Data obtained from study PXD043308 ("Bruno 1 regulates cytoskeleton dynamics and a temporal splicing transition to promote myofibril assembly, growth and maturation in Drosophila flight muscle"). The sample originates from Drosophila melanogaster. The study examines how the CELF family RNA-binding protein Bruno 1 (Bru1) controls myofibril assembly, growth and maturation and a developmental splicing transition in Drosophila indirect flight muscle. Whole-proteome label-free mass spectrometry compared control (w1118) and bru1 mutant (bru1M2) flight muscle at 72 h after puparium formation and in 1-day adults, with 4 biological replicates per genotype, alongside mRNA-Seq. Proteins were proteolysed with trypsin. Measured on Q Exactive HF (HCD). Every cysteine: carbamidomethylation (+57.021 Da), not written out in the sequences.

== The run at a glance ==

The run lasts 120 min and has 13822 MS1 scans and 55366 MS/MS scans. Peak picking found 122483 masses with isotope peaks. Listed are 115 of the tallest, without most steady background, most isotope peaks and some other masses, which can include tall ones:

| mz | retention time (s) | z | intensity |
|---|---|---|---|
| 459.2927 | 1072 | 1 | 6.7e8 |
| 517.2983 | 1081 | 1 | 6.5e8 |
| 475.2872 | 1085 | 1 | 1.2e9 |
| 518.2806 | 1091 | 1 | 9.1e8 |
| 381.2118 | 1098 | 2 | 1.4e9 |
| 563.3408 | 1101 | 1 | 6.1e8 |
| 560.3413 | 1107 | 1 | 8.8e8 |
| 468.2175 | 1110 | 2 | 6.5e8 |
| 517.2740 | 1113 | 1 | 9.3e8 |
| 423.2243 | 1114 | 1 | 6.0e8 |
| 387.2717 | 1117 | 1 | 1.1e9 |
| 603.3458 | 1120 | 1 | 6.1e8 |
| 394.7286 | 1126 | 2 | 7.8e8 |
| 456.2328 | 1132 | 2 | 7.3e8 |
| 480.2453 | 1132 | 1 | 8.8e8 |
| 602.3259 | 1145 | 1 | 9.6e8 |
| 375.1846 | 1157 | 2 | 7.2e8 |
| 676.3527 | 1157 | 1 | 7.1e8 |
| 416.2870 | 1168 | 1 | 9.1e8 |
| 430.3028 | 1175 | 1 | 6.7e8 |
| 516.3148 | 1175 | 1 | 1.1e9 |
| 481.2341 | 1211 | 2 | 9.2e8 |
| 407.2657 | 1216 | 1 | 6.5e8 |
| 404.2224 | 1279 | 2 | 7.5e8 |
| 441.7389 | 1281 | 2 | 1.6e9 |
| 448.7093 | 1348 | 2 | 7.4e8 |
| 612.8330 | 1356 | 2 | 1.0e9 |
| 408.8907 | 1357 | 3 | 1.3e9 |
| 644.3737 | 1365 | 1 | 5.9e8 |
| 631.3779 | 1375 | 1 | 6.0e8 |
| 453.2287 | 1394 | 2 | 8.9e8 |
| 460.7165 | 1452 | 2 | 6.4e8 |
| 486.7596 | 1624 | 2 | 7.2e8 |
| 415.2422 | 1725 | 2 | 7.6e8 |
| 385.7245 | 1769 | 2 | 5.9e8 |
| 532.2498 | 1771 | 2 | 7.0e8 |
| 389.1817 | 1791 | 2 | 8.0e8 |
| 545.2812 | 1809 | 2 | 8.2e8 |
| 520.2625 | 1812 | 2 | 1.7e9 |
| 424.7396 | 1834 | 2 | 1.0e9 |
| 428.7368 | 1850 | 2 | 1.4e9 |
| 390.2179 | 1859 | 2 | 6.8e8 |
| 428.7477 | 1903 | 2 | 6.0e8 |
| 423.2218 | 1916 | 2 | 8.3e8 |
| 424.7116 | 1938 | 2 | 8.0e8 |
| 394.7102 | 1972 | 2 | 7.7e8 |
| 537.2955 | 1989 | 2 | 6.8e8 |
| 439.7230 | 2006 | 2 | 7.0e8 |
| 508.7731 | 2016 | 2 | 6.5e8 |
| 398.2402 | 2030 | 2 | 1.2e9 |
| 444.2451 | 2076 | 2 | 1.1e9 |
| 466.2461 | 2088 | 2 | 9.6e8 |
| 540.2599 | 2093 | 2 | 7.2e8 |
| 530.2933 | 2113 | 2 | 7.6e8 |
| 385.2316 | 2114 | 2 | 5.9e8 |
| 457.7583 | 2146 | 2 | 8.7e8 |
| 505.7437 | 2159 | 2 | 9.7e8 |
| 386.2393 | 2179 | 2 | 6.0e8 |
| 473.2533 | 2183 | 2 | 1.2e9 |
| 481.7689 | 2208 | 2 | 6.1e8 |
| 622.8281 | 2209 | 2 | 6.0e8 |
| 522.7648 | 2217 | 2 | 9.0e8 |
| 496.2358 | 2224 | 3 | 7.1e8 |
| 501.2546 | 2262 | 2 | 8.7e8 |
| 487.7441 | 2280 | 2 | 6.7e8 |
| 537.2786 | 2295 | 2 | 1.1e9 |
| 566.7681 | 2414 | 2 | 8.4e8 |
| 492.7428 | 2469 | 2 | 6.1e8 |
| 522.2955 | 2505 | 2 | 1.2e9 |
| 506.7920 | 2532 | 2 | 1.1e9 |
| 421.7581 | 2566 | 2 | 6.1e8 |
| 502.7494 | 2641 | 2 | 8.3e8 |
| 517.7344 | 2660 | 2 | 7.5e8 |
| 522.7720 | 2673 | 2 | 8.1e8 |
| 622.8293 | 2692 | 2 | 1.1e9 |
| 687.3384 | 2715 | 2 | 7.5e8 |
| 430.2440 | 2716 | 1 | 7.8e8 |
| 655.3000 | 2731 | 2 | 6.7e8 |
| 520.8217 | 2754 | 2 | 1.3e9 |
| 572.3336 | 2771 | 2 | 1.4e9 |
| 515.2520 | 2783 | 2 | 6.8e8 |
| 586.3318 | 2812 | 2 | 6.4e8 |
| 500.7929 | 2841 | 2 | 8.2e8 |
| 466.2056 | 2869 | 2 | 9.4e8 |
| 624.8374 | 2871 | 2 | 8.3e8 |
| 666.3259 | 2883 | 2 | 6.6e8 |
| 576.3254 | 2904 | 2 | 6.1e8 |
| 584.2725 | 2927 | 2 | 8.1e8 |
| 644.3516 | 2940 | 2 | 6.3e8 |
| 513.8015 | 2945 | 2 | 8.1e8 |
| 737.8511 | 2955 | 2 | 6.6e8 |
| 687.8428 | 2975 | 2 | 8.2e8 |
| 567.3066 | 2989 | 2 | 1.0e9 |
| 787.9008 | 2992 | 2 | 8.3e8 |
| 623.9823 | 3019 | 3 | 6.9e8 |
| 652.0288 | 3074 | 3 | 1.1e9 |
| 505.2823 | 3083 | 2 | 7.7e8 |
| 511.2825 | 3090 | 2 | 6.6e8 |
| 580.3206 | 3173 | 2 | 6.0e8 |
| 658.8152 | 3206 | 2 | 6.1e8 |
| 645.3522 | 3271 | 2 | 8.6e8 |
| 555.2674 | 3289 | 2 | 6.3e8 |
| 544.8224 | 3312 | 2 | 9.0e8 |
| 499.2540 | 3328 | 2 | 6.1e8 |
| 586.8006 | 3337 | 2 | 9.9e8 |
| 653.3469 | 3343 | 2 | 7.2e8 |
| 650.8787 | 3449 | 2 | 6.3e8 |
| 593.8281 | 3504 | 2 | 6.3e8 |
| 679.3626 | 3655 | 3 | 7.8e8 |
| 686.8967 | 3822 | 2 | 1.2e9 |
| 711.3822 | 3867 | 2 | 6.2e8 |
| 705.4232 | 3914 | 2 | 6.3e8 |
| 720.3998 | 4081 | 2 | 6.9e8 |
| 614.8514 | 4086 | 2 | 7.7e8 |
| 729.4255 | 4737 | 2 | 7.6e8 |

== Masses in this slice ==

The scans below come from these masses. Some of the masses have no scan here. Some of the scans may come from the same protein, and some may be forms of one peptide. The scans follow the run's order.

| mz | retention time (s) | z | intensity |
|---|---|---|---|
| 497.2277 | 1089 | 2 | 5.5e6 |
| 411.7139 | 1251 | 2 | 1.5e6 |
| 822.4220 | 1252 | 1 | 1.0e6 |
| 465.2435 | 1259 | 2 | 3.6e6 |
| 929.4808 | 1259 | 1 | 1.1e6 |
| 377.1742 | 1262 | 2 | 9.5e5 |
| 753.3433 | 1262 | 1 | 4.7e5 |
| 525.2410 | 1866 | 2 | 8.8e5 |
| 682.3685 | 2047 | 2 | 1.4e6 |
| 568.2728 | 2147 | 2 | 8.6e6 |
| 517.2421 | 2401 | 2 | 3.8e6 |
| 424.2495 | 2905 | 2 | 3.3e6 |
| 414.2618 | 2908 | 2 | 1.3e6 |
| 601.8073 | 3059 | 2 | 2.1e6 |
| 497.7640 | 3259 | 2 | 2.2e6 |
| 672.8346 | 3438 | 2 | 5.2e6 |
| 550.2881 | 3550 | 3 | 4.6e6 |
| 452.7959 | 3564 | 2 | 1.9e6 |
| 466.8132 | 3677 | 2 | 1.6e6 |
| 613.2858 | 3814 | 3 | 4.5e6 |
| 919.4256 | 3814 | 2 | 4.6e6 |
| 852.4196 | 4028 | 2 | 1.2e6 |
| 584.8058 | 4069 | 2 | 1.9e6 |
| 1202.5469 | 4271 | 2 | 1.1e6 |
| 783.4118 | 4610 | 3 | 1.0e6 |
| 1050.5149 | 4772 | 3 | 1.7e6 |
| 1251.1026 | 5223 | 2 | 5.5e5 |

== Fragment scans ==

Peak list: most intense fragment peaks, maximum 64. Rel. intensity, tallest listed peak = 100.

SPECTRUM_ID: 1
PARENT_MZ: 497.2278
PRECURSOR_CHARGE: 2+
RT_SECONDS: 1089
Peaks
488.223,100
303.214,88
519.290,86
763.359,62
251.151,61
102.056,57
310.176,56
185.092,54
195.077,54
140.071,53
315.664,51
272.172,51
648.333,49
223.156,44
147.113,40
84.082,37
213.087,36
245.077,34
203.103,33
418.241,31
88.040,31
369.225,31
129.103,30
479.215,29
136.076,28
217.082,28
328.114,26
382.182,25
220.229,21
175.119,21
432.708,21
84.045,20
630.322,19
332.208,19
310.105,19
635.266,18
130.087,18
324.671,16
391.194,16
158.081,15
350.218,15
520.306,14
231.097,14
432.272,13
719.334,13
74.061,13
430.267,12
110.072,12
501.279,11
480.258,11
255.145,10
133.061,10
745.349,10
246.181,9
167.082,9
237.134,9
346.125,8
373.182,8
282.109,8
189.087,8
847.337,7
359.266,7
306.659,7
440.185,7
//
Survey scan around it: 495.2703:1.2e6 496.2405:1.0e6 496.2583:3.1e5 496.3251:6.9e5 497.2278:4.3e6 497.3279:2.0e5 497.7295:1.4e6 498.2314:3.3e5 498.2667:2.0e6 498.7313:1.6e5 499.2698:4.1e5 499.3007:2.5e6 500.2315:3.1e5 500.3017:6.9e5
Proposed peptide: ETDETDRK 99%
Source protein: Su(P) protein (mPges2, O77287)
Peak annotations: 488.223 precursor-H2O++, 303.214 y2+, 519.290 y4+, 763.359 y6+, 102.056 a1+, 315.664 y5-H2O++, 648.333 y5+, 147.113 y1+, 84.082 K-NH3 immonium, 213.087 b2-H2O+, 245.077 internal-DE, 203.103 a2+, 418.241 y3+, 88.040 D immonium, 129.103 y1-H2O+, 217.082 internal-TD, 328.114 b3-H2O+, 382.182 y6++, 432.708 y7++, 84.045 E-H2O immonium, 630.322 y5-H2O+, 130.087 y1-NH3+, 324.671 y5++, 231.097 b2+, 74.061 T immonium, 501.279 y4-H2O+, 745.349 y6-H2O+, 346.125 b3+, 373.182 y6-H2O++, 189.087 internal-TD-CO, 847.337 b7+

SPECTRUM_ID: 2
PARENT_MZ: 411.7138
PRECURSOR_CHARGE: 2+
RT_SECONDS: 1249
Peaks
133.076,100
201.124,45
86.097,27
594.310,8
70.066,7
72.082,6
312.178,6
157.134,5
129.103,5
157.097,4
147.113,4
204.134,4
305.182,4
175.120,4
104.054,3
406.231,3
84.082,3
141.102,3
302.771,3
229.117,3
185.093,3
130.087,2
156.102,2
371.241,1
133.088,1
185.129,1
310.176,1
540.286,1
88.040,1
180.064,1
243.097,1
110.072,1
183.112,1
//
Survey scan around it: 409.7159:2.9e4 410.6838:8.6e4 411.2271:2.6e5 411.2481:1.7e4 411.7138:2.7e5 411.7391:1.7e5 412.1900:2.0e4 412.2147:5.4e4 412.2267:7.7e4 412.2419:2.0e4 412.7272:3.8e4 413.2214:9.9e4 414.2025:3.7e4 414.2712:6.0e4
Proposed peptide: DISTTTGK 99%
Source protein: Phosphatidylserine synthase (Pss, Q9VPD3)
Peak annotations: 201.124 a2+, 86.097 L/I immonium, 594.310 y6+, 129.103 y1-H2O+, 147.113 y1+, 204.134 y2+, 305.182 y3+, 406.231 y4+, 84.082 K-NH3 immonium, 229.117 b2+, 130.087 y1-NH3+, 88.040 a1+

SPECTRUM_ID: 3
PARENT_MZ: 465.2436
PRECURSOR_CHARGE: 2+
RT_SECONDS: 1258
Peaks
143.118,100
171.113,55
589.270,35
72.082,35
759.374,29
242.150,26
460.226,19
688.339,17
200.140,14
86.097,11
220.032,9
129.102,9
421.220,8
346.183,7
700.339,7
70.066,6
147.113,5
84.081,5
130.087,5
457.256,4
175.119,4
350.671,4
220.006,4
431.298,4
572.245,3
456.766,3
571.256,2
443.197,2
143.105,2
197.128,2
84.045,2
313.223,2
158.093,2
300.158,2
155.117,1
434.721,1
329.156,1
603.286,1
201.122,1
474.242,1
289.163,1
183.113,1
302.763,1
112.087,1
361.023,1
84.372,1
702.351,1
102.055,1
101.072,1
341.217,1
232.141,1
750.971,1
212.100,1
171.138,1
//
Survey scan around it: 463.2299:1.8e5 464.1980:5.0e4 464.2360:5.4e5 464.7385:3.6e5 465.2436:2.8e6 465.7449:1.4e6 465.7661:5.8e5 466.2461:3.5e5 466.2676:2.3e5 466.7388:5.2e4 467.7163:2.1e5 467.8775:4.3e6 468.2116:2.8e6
Proposed peptide: AVAVENGGGR 99%
Source protein: Su(P) protein (mPges2, O77287)
Peak annotations: 143.118 a2+, 171.113 b2+, 589.270 y6+, 72.082 V immonium, 759.374 y8+, 242.150 b3+, 460.226 y5+, 688.339 y7+, 346.183 y4+, 175.119 y1+, 572.245 y6-NH3+, 571.256 y6-H2O+, 443.197 y5-NH3+, 84.045 E-H2O immonium, 313.223 a4+, 158.093 y1-NH3+, 300.158 internal-AVE, 329.156 y4-NH3+, 289.163 y3+, 112.087 R-NH3 immonium, 102.055 E immonium, 341.217 b4+, 232.141 y2+

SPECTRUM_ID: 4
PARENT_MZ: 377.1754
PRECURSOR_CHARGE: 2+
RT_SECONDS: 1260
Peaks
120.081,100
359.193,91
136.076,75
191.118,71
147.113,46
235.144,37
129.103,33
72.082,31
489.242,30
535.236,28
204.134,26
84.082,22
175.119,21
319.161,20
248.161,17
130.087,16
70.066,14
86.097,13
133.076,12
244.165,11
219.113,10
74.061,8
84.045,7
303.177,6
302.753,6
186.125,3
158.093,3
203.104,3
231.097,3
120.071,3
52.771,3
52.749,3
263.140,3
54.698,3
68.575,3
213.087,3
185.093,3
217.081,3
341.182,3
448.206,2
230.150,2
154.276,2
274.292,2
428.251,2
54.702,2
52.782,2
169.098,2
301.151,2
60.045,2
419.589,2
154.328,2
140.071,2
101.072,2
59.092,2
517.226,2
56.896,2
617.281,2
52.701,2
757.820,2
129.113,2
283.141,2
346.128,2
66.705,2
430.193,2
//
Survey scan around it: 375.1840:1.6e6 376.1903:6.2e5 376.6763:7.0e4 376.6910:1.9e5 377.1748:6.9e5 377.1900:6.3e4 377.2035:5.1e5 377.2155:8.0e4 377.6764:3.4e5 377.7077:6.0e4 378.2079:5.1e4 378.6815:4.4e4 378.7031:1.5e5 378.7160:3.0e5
Proposed peptide: AFSEDGK 99%
Source protein: Prolyl endopeptidase (Dmel\CG5355, Q9VKW5)
Peak annotations: 120.081 F immonium, 191.118 a2+, 147.113 y1+, 129.103 y1-H2O+, 535.236 y5+, 204.134 y2+, 84.082 K-NH3 immonium, 319.161 y3+, 130.087 y1-NH3+, 219.113 b2+, 84.045 E-H2O immonium, 186.125 y2-H2O+, 448.206 y4+, 301.151 y3-H2O+, 60.045 S immonium, 517.226 y5-H2O+, 430.193 y4-H2O+

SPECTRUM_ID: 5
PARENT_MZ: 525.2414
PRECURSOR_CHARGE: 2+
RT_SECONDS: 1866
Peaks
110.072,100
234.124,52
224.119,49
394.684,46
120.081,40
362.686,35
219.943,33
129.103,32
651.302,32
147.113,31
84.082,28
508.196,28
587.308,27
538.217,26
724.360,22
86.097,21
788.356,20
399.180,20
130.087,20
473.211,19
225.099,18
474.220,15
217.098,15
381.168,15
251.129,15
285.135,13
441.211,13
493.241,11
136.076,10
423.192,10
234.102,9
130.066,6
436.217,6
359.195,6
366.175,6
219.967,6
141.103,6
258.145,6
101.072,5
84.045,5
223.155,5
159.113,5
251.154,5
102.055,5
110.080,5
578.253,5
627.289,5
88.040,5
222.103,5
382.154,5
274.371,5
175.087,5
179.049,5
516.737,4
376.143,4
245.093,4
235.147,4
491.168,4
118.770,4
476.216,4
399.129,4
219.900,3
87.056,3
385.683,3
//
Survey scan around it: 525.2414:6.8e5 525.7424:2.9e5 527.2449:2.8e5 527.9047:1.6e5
Proposed peptide: NFHIDM[Oxidation]EK 99%
Source protein: Phosphatidylserine synthase (Pss, Q9VPD3)
Peak annotations: 110.072 H immonium, 234.124 a2+, 394.684 y6++, 120.081 F immonium, 362.686 y6-CH4SO++, 129.103 y1-H2O+, 651.302 y5+, 147.113 y1+, 84.082 K-NH3 immonium, 587.308 y5-CH4SO+, 538.217 y4+, 724.360 y6-CH4SO+, 86.097 L/I immonium, 788.356 y6+, 399.180 b3+, 130.087 y1-NH3+, 474.220 y4-CH4SO+, 381.168 b3-H2O+, 285.135 internal-FH, 493.241 precursor-CH4SO++, 423.192 y3+, 359.195 y3-CH4SO+, 366.175 internal-HID, 258.145 y2-H2O+, 84.045 E-H2O immonium, 102.055 E immonium, 627.289 b5+, 88.040 D immonium, 382.154 b3-NH3+, 245.093 b2-NH3+, 87.056 a1+, 385.683 y6-H2O++

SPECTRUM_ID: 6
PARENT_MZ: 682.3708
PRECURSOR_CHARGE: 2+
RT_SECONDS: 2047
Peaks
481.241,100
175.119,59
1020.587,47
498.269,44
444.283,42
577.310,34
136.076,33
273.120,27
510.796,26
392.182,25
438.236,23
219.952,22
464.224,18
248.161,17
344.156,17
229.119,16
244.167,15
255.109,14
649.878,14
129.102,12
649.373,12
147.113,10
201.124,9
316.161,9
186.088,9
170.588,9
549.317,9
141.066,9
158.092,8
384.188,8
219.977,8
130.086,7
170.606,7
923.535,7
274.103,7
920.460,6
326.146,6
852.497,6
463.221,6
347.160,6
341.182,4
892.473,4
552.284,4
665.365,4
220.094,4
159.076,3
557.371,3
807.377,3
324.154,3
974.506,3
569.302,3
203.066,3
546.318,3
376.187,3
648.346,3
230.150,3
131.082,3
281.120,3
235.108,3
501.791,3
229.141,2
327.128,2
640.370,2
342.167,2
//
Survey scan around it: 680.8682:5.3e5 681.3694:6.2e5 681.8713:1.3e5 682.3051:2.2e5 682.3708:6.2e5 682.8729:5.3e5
Proposed peptide: GTNAPAGTHIPVTK 99%
Source protein: peptide chain release factor N(5)-glutamine methyltransferase (HemK1, Q95R65)
Peak annotations: 1020.587 y10+, 444.283 y4+, 577.310 internal-PAGTHI, 273.120 b3+, 510.796 y10++, 464.224 internal-PAGTH, 248.161 y2+, 344.156 b4+, 255.109 b3-H2O+, 129.102 y1-H2O+, 147.113 y1+, 316.161 a4+, 141.066 b2-H2O+, 384.188 internal-TNAP, 130.086 y1-NH3+, 923.535 y9+, 920.460 b10+, 326.146 b4-H2O+, 852.497 y8+, 159.076 b2+, 557.371 y5+, 807.377 b9+, 546.318 y11++, 230.150 y2-H2O+, 131.082 a2+, 501.791 y10-H2O++, 327.128 b4-NH3+

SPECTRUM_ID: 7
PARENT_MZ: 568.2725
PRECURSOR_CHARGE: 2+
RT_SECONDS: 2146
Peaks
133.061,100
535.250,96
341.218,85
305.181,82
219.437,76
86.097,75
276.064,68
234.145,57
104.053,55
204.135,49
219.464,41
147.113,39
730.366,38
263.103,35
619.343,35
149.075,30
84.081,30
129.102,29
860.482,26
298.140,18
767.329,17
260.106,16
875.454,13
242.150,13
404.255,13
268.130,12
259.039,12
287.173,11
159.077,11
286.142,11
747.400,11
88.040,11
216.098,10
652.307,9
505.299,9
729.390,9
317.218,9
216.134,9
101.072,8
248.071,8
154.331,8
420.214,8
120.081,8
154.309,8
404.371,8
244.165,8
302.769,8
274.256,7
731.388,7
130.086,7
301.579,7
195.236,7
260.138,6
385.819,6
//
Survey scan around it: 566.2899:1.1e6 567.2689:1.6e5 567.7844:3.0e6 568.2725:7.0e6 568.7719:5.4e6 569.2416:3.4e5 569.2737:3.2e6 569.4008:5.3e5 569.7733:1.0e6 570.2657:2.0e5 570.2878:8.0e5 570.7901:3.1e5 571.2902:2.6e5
Proposed peptide: DCLQNTSIGK 99%
Source protein: Su(P) protein (mPges2, O77287)
Peak annotations: 86.097 L/I immonium, 276.064 b2+, 204.135 y2+, 147.113 y1+, 730.366 y7-NH3+, 619.343 y6+, 84.081 K-NH3 immonium, 129.102 y1-H2O+, 860.482 y8+, 404.255 y4+, 747.400 y7+, 88.040 a1+, 505.299 y5+, 729.390 y7-H2O+, 317.218 y3+, 101.072 Q immonium, 248.071 a2+, 130.086 y1-NH3+

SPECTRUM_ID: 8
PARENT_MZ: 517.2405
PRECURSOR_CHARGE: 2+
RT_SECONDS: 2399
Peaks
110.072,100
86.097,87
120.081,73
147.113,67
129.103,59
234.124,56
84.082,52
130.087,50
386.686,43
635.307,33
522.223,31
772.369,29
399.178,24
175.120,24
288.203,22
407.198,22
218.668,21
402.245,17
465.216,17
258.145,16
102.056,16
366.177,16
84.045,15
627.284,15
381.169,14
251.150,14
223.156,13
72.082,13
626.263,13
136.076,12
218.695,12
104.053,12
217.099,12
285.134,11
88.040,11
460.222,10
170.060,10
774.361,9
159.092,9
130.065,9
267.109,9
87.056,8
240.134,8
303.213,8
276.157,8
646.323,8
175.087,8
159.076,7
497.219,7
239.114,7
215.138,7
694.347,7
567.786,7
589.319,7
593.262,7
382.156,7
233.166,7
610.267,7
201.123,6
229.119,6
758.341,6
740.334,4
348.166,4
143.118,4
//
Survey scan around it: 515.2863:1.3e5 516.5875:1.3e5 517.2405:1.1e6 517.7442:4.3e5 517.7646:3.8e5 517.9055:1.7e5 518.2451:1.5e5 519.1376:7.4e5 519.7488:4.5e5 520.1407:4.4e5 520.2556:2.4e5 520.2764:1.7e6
Relative to scan 5, the neutral mass is about 16.00 Da lighter. Recurring here: that scan's b3+, b5+ and y1+. Moved by the same mass, divided by the ion's charge: that scan's y3+ to 407.198, y4+ to 522.223, y5+ to 635.307, y6+ to 772.369, y6++ to 386.686.
Proposed peptide: NFHIDMEK 99%
Source protein: Phosphatidylserine synthase (Pss, Q9VPD3)
Peak annotations: 110.072 H immonium, 86.097 L/I immonium, 120.081 F immonium, 147.113 y1+, 129.103 y1-H2O+, 234.124 a2+, 84.082 K-NH3 immonium, 130.087 y1-NH3+, 386.686 y6++, 635.307 y5+, 522.223 y4+, 772.369 y6+, 399.178 b3+, 407.198 y3+, 258.145 y2-H2O+, 102.056 E immonium, 366.177 internal-HID, 84.045 E-H2O immonium, 627.284 b5+, 381.169 b3-H2O+, 251.150 internal-HI, 223.156 internal-HI-CO, 104.053 M immonium, 285.134 internal-FH, 88.040 D immonium, 460.222 y7++, 87.056 a1+, 276.157 y2+, 497.219 internal-HIDM, 382.156 b3-NH3+, 610.267 b5-NH3+, 201.123 internal-ID-CO, 229.119 internal-ID, 758.341 b6+

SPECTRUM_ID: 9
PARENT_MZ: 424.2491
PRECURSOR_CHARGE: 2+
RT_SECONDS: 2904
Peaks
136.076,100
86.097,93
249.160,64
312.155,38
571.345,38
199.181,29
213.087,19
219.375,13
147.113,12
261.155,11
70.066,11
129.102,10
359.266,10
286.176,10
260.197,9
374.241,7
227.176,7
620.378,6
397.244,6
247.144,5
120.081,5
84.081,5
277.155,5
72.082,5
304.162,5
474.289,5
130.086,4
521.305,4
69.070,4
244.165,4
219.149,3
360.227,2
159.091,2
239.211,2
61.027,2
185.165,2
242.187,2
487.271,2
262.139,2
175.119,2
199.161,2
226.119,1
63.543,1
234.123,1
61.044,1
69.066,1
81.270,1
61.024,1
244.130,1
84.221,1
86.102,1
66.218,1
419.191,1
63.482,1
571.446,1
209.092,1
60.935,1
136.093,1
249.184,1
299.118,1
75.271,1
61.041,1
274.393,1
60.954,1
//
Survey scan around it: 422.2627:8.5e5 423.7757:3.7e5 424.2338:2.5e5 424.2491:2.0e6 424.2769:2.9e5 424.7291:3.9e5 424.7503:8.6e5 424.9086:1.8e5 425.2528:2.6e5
Proposed peptide: YLPDVLK 98%
Source protein: peptide chain release factor N(5)-glutamine methyltransferase (HemK1, Q95R65)
Peak annotations: 136.076 Y immonium, 86.097 L/I immonium, 249.160 a2+, 312.155 internal-PDV, 571.345 y5+, 213.087 internal-PD, 147.113 y1+, 70.066 P immonium, 129.102 y1-H2O+, 359.266 y3+, 286.176 y5++, 260.197 y2+, 84.081 K-NH3 immonium, 277.155 b2+, 72.082 V immonium, 474.289 y4+, 130.086 y1-NH3+, 242.187 y2-H2O+

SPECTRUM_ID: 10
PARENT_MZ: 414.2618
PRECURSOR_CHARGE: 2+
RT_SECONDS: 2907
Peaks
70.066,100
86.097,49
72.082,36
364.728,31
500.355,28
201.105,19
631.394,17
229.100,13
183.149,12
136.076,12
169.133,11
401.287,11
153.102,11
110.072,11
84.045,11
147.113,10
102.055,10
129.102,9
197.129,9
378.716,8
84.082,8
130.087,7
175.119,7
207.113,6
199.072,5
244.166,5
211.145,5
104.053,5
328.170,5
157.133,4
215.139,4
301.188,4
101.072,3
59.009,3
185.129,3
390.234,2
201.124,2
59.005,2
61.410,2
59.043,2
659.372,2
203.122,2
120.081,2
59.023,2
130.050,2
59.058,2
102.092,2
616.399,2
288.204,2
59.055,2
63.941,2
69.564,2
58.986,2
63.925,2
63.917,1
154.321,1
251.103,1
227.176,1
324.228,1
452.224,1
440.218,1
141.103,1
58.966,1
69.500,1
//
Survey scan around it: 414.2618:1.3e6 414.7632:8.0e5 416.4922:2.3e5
Proposed peptide: VPMVLIR 99%
Source protein: Su(P) protein (mPges2, O77287)
Peak annotations: 70.066 P immonium, 86.097 L/I immonium, 72.082 V immonium, 364.728 y6++, 500.355 y4+, 201.105 internal-PM-CO, 631.394 y5+, 229.100 internal-PM, 169.133 a2+, 401.287 y3+, 197.129 b2+, 175.119 y1+, 104.053 M immonium, 328.170 b3+, 288.204 y2+, 227.176 internal-LI

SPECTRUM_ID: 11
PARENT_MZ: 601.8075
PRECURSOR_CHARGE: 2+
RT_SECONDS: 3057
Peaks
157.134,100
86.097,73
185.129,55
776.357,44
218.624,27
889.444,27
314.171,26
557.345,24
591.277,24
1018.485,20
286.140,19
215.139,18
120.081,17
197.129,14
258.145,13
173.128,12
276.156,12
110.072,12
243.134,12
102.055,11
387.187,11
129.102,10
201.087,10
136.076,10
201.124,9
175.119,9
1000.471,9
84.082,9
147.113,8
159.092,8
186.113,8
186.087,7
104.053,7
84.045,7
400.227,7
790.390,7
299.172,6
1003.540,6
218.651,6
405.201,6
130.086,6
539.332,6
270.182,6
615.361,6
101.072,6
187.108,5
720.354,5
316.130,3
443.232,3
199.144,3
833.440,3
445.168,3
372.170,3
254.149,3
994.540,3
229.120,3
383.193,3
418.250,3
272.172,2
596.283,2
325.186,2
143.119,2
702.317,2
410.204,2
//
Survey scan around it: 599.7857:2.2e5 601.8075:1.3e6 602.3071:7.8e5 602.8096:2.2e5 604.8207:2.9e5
Proposed peptide: ALEIGQWEEK 99%
Source protein: peptide chain release factor N(5)-glutamine methyltransferase (HemK1, Q95R65)
Peak annotations: 157.134 a2+, 86.097 L/I immonium, 185.129 b2+, 776.357 y6+, 889.444 y7+, 314.171 b3+, 591.277 y4+, 1018.485 y8+, 215.139 internal-LE-CO, 258.145 y2-H2O+, 276.156 y2+, 243.134 internal-LE, 102.055 E immonium, 387.187 y3-H2O+, 129.102 y1-H2O+, 1000.471 y8-H2O+, 84.082 K-NH3 immonium, 147.113 y1+, 159.092 W immonium, 186.087 internal-GQ, 84.045 E-H2O immonium, 299.172 internal-IGQ, 405.201 y3+, 130.086 y1-NH3+, 101.072 Q immonium, 316.130 internal-WE, 372.170 internal-GQW, 702.317 y5-NH3+

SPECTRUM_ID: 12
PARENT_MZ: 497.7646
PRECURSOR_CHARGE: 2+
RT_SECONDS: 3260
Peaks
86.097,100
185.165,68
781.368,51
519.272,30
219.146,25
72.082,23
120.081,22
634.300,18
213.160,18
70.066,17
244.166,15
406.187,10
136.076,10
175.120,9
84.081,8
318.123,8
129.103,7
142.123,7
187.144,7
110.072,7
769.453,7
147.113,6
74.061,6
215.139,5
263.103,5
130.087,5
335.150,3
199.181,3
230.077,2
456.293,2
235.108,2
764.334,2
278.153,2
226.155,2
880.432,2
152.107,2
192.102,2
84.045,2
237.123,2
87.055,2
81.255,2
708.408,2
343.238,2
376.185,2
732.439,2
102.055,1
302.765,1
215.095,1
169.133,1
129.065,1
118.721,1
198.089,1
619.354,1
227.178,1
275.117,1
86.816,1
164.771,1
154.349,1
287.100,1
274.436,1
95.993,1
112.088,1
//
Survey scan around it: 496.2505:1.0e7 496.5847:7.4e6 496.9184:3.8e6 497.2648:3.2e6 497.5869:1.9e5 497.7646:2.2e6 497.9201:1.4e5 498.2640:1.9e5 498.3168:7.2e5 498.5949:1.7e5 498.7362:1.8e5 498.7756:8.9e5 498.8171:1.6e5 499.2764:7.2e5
Proposed peptide: LVFDLACR as its M+1 isotope 99%
Source protein: peptide chain release factor N(5)-glutamine methyltransferase (HemK1, Q95R65)
Peak annotations: 86.097 L/I immonium, 185.165 a2+, 781.368 y6+, 519.272 y4+, 72.082 V immonium, 120.081 F immonium, 634.300 y5+, 213.160 b2+, 406.187 y3+, 175.120 y1+, 318.123 y2-NH3+, 263.103 internal-FD, 335.150 y2+, 235.108 internal-FD-CO, 764.334 y6-NH3+, 880.432 y7+, 376.185 internal-FDL, 112.088 R-NH3 immonium

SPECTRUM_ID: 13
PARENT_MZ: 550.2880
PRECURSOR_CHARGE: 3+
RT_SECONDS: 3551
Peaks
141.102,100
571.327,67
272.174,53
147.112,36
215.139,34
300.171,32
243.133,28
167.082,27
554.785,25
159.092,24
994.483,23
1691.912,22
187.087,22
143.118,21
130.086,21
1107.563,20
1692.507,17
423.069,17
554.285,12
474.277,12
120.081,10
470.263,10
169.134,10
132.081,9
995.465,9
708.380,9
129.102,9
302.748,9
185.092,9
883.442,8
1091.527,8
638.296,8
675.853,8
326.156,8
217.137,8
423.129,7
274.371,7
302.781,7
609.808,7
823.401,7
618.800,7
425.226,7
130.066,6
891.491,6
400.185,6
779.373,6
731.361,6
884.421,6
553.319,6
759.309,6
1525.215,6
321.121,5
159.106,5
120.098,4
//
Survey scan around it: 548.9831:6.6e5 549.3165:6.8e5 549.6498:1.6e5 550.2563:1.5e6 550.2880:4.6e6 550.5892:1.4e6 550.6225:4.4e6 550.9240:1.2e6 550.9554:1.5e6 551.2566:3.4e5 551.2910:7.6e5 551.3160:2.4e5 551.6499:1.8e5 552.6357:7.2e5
Proposed peptide: LWLELGNDHPPMVK 99%
Source protein: peptide chain release factor N(5)-glutamine methyltransferase (HemK1, Q95R65)
Peak annotations: 571.327 y5+, 272.174 a2+, 147.112 y1+, 300.171 b2+, 159.092 W immonium, 994.483 y9+, 130.086 y1-NH3+, 1107.563 y10+, 554.285 y10++, 474.277 y4+, 708.380 y6+, 129.102 y1-H2O+, 326.156 internal-PPM, 609.808 y11-H2O++, 823.401 y7+, 618.800 y11++, 400.185 internal-LGND

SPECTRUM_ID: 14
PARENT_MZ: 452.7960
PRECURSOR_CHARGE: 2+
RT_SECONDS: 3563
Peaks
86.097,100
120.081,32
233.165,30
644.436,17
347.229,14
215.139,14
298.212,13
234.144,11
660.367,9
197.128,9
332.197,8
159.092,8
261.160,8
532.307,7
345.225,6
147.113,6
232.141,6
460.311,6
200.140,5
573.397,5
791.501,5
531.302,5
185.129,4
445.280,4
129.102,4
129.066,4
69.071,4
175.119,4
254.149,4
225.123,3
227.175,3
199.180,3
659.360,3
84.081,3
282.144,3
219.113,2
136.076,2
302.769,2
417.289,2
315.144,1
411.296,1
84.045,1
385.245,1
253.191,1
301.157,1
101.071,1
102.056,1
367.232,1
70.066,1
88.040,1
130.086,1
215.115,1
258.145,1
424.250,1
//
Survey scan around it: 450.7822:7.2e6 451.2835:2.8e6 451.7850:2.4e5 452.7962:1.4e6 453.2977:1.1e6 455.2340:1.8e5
Proposed peptide: IFALILSK 99%
Source protein: Su(P) protein (mPges2, O77287)
Peak annotations: 86.097 L/I immonium, 120.081 F immonium, 233.165 a2+, 644.436 y6+, 347.229 y3+, 298.212 internal-ALI, 234.144 y2+, 332.197 b3+, 261.160 b2+, 147.113 y1+, 460.311 y4+, 573.397 y5+, 791.501 y7+, 185.129 internal-AL, 445.280 b4+, 129.102 y1-H2O+, 227.175 internal-LI, 199.180 internal-LI-CO, 84.081 K-NH3 immonium, 219.113 internal-FA, 411.296 internal-ALIL, 130.086 y1-NH3+

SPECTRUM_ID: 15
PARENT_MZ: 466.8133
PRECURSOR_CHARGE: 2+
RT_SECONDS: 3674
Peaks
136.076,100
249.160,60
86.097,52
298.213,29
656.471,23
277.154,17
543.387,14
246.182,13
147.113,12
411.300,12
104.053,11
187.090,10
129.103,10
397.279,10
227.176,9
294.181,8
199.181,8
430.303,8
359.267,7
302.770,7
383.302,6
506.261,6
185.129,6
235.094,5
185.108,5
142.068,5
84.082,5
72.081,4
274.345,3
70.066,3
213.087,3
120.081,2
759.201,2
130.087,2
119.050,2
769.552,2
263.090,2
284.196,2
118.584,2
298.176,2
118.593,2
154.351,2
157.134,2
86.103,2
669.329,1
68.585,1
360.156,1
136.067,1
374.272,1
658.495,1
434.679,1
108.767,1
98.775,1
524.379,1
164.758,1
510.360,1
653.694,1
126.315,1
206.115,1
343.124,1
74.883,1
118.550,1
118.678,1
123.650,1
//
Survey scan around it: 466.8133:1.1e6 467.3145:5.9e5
Proposed peptide: YLILAIVK 99%
Source protein: Prolyl endopeptidase (Dmel\CG5355, Q9VKW5)
Peak annotations: 136.076 Y immonium, 249.160 a2+, 86.097 L/I immonium, 298.213 internal-ILA, 656.471 y6+, 277.154 b2+, 543.387 y5+, 246.182 y2+, 147.113 y1+, 411.300 internal-LILA, 129.103 y1-H2O+, 397.279 internal-LAIV, 227.176 internal-LI, 199.181 internal-LI-CO, 430.303 y4+, 359.267 y3+, 185.129 internal-LA, 84.082 K-NH3 immonium, 72.081 V immonium, 130.087 y1-NH3+, 769.552 y7+, 284.196 internal-AIV, 157.134 internal-LA-CO

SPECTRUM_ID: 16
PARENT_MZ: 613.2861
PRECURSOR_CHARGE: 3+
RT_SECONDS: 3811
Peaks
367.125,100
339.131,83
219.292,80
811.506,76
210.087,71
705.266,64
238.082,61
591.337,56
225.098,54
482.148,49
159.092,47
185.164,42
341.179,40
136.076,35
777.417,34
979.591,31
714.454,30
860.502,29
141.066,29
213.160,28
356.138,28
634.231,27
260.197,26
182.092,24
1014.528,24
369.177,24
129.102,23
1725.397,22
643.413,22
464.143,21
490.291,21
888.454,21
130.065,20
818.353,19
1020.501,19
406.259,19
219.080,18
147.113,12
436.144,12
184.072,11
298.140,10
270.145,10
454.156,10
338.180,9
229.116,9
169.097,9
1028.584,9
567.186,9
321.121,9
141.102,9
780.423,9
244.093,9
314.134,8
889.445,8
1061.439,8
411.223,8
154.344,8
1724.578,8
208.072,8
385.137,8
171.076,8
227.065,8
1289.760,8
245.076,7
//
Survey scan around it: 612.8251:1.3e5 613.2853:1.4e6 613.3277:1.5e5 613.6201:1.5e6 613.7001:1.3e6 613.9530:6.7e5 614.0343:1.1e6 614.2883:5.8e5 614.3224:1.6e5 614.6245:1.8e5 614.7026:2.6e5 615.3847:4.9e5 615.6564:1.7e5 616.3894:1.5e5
Proposed peptide: SHMYDALDQWTTELK 99%
Source protein: Su(P) protein (mPges2, O77287)
Peak annotations: 705.266 b6+, 591.337 y5+, 225.098 b2+, 159.092 W immonium, 136.076 Y immonium, 777.417 y6+, 356.138 b3+, 634.231 b5+, 260.197 y2+, 129.102 y1-H2O+, 490.291 y4+, 888.454 y7-NH3+, 818.353 b7+, 1020.501 y8+, 147.113 y1+, 1061.439 b9+
Probable second peptide in the scan: VLISHPNVPAPALELLR (3+, m/z 613.70): 213.160 b2+, 643.413 y5+, 714.454 y6+, 811.506 y7+, 860.502 b8+, 979.591 y9+, 1028.584 b10+, 1289.760 y12+

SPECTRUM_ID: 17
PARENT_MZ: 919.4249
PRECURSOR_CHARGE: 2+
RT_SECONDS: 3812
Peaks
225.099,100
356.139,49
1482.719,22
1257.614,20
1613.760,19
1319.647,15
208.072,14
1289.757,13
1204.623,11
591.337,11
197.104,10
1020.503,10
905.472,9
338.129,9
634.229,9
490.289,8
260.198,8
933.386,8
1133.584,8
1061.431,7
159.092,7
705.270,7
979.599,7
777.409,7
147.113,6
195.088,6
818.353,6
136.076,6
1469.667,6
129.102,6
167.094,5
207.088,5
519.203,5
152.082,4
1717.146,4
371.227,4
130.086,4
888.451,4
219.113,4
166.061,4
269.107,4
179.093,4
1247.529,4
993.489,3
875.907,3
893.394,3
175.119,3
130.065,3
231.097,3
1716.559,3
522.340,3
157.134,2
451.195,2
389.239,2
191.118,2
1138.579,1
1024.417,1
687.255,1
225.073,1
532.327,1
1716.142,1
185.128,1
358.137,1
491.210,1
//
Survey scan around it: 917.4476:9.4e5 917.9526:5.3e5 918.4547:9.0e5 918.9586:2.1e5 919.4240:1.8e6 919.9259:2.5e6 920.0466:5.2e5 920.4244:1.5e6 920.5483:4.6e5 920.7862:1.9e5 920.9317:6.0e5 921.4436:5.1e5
Same neutral mass as scan 16, in a different charge state and at about the same time. Shared peaks include scan 16's b7+, b9+, y1+, y2+, y4+, y5+, y6+ and y8+.
Proposed peptide: SHMYDALDQWTTELK 99%
Source protein: Su(P) protein (mPges2, O77287)
Peak annotations: 225.099 b2+, 356.139 b3+, 1482.719 y12+, 1613.760 y13+, 1319.647 y11+, 1204.623 y10+, 591.337 y5+, 197.104 a2+, 1020.503 y8+, 905.472 y7+, 338.129 b3-H2O+, 634.229 b5+, 490.289 y4+, 260.198 y2+, 933.386 b8+, 1133.584 y9+, 1061.431 b9+, 159.092 W immonium, 705.270 b6+, 777.409 y6+, 147.113 y1+, 818.353 b7+, 136.076 Y immonium, 129.102 y1-H2O+, 207.088 b2-H2O+, 519.203 b4+, 371.227 y3-H2O+, 130.086 y1-NH3+, 888.451 y7-NH3+, 269.107 internal-HM, 1247.529 b10+, 875.907 y14++, 231.097 internal-TE, 157.134 internal-AL-CO, 389.239 y3+, 687.255 b6-H2O+, 185.128 internal-AL, 491.210 a4+

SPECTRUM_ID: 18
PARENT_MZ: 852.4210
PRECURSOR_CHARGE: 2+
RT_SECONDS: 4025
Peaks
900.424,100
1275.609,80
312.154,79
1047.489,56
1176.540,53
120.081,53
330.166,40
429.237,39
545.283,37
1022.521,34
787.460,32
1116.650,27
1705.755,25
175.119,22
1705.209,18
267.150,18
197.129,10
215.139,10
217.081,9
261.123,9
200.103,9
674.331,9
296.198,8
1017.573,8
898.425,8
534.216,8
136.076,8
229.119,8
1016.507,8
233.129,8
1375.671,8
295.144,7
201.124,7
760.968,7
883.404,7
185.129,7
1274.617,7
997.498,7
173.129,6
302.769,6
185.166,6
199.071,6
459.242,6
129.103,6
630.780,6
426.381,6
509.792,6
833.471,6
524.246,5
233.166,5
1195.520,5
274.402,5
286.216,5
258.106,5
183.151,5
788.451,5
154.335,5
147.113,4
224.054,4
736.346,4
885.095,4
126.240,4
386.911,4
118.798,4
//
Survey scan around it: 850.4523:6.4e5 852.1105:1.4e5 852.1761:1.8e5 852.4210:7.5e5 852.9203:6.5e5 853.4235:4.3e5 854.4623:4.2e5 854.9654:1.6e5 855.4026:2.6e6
Proposed peptide: DTLVVEFPEEPSWR 99%
Source protein: Prolyl endopeptidase (Dmel\CG5355, Q9VKW5)
Peak annotations: 900.424 y7+, 1275.609 y10+, 312.154 b3-H2O+, 1047.489 y8+, 1176.540 y9+, 120.081 F immonium, 330.166 b3+, 429.237 b4+, 545.283 y4+, 175.119 y1+, 197.129 internal-TL-H2O, 215.139 internal-TL, 217.081 b2+, 674.331 y5+, 229.119 internal-VE, 201.124 internal-VE-CO, 883.404 y7-NH3+, 199.071 b2-H2O+, 524.246 y8++

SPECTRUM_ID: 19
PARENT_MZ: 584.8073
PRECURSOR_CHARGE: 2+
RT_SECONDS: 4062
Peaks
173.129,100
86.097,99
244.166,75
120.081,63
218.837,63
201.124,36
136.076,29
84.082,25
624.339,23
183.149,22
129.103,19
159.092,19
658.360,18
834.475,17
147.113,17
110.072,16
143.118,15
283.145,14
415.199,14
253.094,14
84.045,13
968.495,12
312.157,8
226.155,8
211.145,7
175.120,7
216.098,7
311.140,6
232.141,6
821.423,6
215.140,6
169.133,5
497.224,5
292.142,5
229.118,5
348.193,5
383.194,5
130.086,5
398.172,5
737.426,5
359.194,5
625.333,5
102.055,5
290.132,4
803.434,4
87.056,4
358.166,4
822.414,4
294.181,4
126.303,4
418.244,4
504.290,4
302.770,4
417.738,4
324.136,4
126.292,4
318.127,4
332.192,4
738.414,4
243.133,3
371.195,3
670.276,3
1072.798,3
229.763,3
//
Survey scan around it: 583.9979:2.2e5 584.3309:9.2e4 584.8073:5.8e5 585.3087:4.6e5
Proposed peptide: SIFYWIDPK 99%
Source protein: Phosphatidylserine synthase (Pss, Q9VPD3)
Peak annotations: 173.129 a2+, 86.097 L/I immonium, 244.166 y2+, 120.081 F immonium, 201.124 b2+, 136.076 Y immonium, 84.082 K-NH3 immonium, 129.103 y1-H2O+, 159.092 W immonium, 658.360 y5+, 147.113 y1+, 283.145 internal-FY-CO, 415.199 internal-WID, 968.495 y7+, 226.155 y2-H2O+, 311.140 internal-FY, 821.423 y6+, 497.224 internal-FYW, 229.118 internal-ID, 348.193 b3+, 130.086 y1-NH3+, 359.194 y3+

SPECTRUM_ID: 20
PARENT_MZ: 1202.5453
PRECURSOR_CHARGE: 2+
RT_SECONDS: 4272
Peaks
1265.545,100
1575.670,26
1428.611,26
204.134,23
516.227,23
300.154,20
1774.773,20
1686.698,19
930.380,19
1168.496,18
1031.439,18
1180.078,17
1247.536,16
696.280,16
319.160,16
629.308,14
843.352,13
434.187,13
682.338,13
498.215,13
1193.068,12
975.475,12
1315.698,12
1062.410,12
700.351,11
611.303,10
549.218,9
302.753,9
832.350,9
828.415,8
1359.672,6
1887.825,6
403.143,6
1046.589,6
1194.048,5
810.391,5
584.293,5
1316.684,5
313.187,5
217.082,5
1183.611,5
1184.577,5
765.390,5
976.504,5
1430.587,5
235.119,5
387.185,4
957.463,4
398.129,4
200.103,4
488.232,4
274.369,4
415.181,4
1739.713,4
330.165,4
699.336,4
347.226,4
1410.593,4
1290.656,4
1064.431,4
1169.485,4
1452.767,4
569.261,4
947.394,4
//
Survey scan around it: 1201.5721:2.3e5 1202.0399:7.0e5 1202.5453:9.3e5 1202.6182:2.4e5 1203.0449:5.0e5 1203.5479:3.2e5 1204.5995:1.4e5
Proposed peptide: TDIGELAQFYPHTSFFDDDGK as its M+1 isotope 99%
Source protein: Su(P) protein (mPges2, O77287)
Peak annotations: 1265.545 y11+, 1575.670 y13+, 1428.611 y12+, 204.134 y2+, 516.227 b5+, 300.154 internal-IGE, 1774.773 y15+, 1686.698 y14-NH3+, 930.380 y8+, 1168.496 y10+, 1031.439 y9+, 1247.536 y11-H2O+, 696.280 y6+, 319.160 y3+, 629.308 b6+, 843.352 y7+, 434.187 y4+, 682.338 b7-H2O+, 498.215 b5-H2O+, 975.475 b9+, 700.351 b7+, 611.303 b6-H2O+, 549.218 y5+, 828.415 b8+, 1887.825 y16+, 810.391 b8-H2O+, 313.187 internal-LAQ, 217.082 b2+, 235.119 internal-PH, 387.185 b4+, 957.463 b9-H2O+, 200.103 internal-AQ, 488.232 a5+, 415.181 internal-DIGE, 330.165 b3+, 1410.593 y12-H2O+

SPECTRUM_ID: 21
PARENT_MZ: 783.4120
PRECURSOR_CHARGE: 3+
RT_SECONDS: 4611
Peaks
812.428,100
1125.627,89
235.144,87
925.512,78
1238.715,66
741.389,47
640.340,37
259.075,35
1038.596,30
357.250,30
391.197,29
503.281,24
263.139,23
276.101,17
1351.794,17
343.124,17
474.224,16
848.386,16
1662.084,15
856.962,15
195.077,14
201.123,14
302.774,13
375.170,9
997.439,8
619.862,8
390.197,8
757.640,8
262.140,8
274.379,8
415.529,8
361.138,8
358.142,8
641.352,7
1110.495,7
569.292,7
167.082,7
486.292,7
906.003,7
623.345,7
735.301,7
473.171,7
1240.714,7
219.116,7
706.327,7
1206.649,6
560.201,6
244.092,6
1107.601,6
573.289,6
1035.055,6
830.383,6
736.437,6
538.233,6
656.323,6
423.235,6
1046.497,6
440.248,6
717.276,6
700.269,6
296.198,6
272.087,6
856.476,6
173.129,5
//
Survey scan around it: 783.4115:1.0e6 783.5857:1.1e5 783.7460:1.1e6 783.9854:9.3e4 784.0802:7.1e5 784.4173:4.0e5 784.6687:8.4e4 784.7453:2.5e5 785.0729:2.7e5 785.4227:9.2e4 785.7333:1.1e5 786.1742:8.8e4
Proposed peptide: YVQM[Oxidation]VDSSAIISLIATHLQDK 99%
Source protein: Su(P) protein (mPges2, O77287)
Peak annotations: 812.428 y7+, 1125.627 y10+, 235.144 a2+, 925.512 y8+, 1238.715 y11+, 741.389 y6+, 640.340 y5+, 1038.596 y9+, 391.197 b3+, 503.281 y4+, 263.139 b2+, 276.101 internal-QM[Oxidation], 1351.794 y12+, 201.123 internal-IS, 375.170 internal-VQM[Oxidation], 997.439 b9+, 619.862 y11++, 390.197 y3+, 262.140 y2+, 361.138 internal-DSSA, 906.003 y17++, 735.301 b6-NH3+, 244.092 internal-QD, 1035.055 b19-H2O++, 538.233 b4+, 423.235 internal-IATH, 856.476 y16++, 173.129 internal-IS-CO

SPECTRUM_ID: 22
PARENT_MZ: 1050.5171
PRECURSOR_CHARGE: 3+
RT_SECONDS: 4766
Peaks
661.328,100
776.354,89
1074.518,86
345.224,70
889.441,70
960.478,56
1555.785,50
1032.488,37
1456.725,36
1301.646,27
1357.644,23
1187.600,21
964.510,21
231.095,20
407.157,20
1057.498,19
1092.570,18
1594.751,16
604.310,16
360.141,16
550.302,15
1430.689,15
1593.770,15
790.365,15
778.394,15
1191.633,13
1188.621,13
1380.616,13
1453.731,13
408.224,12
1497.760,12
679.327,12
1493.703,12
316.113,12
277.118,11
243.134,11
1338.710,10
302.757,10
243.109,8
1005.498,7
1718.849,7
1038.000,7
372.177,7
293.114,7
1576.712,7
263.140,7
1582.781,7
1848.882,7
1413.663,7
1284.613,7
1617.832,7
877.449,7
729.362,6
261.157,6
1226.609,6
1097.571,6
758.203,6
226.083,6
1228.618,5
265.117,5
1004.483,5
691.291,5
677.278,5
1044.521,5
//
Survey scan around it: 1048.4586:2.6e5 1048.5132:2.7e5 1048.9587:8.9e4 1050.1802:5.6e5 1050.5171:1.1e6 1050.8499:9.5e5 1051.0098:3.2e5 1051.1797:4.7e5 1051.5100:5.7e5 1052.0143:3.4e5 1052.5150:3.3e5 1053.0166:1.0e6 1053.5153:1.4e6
Proposed peptide: TEEFQFLHPEVVVYENLNALDGGSDGLR as its M+1 isotope 99%
Source protein: peptide chain release factor N(5)-glutamine methyltransferase (HemK1, Q95R65)
Peak annotations: 661.328 y7+, 776.354 y8+, 1074.518 y11+, 345.224 y3+, 889.441 y9+, 960.478 y10+, 1555.785 b13+, 1032.488 b8+, 1456.725 b12+, 1301.646 y13+, 1357.644 b11+, 1187.600 y12+, 231.095 b2+, 407.157 internal-YEN, 1057.498 y11-NH3+, 604.310 y6+, 360.141 b3+, 1430.689 y14+, 1593.770 y15+, 778.394 b13++, 679.327 b11++, 277.118 internal-EF, 1718.849 b14+, 293.114 internal-YE, 1576.712 y15-NH3+, 263.140 internal-VY, 1413.663 y14-NH3+, 1284.613 y13-NH3+, 265.117 internal-YE-CO, 1004.483 a8+

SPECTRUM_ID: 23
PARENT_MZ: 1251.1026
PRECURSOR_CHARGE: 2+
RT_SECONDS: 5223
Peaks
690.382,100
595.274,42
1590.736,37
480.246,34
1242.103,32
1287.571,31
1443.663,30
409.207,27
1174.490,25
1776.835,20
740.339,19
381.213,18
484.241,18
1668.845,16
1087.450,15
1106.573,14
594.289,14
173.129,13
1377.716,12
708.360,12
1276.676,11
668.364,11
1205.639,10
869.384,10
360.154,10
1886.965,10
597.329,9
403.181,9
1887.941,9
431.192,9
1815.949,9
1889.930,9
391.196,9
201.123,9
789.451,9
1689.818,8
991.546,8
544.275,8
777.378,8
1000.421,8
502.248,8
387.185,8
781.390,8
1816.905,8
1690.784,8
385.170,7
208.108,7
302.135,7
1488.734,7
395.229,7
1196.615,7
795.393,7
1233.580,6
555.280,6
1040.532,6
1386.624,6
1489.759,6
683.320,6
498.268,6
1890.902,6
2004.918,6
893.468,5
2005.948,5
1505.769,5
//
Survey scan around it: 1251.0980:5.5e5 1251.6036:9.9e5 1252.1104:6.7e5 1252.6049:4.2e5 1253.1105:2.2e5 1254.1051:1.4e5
Proposed peptide: QPSLADLSVFGVLSSMEGCQTFK 99%
Source protein: Su(P) protein (mPges2, O77287)
Peak annotations: 595.274 b6-NH3+, 1590.736 y14+, 480.246 b5-NH3+, 1242.103 precursor-H2O++, 1287.571 y11+, 1443.663 y13+, 409.207 b4-NH3+, 1174.490 y10+, 1776.835 y16+, 740.339 y6+, 484.241 internal-PSLAD, 1087.450 y9+, 594.289 b6-H2O+, 708.360 b7-NH3+, 869.384 y7+, 597.329 internal-PSLADL, 1889.930 y17+, 391.196 internal-SVFG, 1689.818 y15+, 1000.421 y8+, 387.185 internal-SLAD, 208.108 b2-H2O+, 395.229 y3+, 1196.615 b12-H2O+, 795.393 b8-NH3+, 1040.532 b10-H2O+, 1386.624 y12+, 683.320 y5+, 2004.918 y18+, 893.468 b9-H2O+
Probable second peptide in the scan: TVSDVIAFYQTAVDTTVPFDALK (2+, m/z 1251.15): 201.123 b2+, 403.181 b4+, 690.382 y6+, 789.451 y7+, 991.546 y9+, 1106.573 y10+, 1205.639 y11+, 1276.676 y12+, 1668.845 y15+, 1886.965 y17+

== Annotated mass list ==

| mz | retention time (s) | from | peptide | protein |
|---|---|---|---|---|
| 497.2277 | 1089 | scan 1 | ETDETDRK | mPges2 |
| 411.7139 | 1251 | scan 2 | DISTTTGK | Pss |
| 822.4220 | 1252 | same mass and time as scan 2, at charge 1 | DISTTTGK | Pss |
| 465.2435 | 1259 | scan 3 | AVAVENGGGR | mPges2 |
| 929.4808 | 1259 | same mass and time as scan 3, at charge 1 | AVAVENGGGR | mPges2 |
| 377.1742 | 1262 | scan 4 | AFSEDGK | Prolyl endopeptidase (Q9VKW5) |
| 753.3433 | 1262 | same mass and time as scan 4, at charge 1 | AFSEDGK | Prolyl endopeptidase (Q9VKW5) |
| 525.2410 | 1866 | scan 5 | NFHIDM[Oxidation]EK | Pss |
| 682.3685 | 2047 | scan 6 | GTNAPAGTHIPVTK | HemK1 |
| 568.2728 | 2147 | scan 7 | DCLQNTSIGK | mPges2 |
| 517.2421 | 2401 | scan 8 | NFHIDMEK | Pss |
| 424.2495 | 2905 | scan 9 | YLPDVLK | HemK1 |
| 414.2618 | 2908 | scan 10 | VPMVLIR | mPges2 |
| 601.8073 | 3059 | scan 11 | ALEIGQWEEK | HemK1 |
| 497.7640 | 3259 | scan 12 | LVFDLACR as its M+1 isotope | HemK1 |
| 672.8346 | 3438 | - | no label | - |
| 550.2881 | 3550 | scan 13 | LWLELGNDHPPMVK | HemK1 |
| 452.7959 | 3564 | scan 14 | IFALILSK | mPges2 |
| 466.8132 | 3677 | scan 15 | YLILAIVK | Prolyl endopeptidase (Q9VKW5) |
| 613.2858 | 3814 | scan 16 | SHMYDALDQWTTELK | mPges2 |
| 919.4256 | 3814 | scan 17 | SHMYDALDQWTTELK | mPges2 |
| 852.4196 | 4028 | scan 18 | DTLVVEFPEEPSWR | Prolyl endopeptidase (Q9VKW5) |
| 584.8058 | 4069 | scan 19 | SIFYWIDPK | Pss |
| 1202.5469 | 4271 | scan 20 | TDIGELAQFYPHTSFFDDDGK as its M+1 isotope | mPges2 |
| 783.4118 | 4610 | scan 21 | YVQM[Oxidation]VDSSAIISLIATHLQDK | mPges2 |
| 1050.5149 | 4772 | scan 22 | TEEFQFLHPEVVVYENLNALDGGSDGLR as its M+1 isotope | HemK1 |
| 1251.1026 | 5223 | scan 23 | QPSLADLSVFGVLSSMEGCQTFK | mPges2 |

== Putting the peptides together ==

- Scans 1, 3, 7, 10, 14, 16, 17, 20, 21 and 23: 9 peptides of Su(P) protein (mPges2, O77287). These scans cover residues 45-54, 171-177, 183-203, 205-225, 249-256, 332-346, 357-389 and 410-417 of its 419 residues.
- Scans 2, 5, 8 and 19: 3 peptides of Phosphatidylserine synthase (Pss, Q9VPD3). These scans cover residues 182-190, 193-200 and 305-312 of its 498 residues.
- Scans 4, 15 and 18: 3 peptides of Prolyl endopeptidase (Dmel\CG5355, Q9VKW5). These scans cover residues 177-183, 268-281 and 292-299 of its 756 residues.
- Scans 6, 9, 11, 12, 13 and 22: 6 peptides of peptide chain release factor N(5)-glutamine methyltransferase (HemK1, Q95R65). These scans cover residues 27-50, 215-221, 237-264, 268-275 and 283-296 of its 328 residues.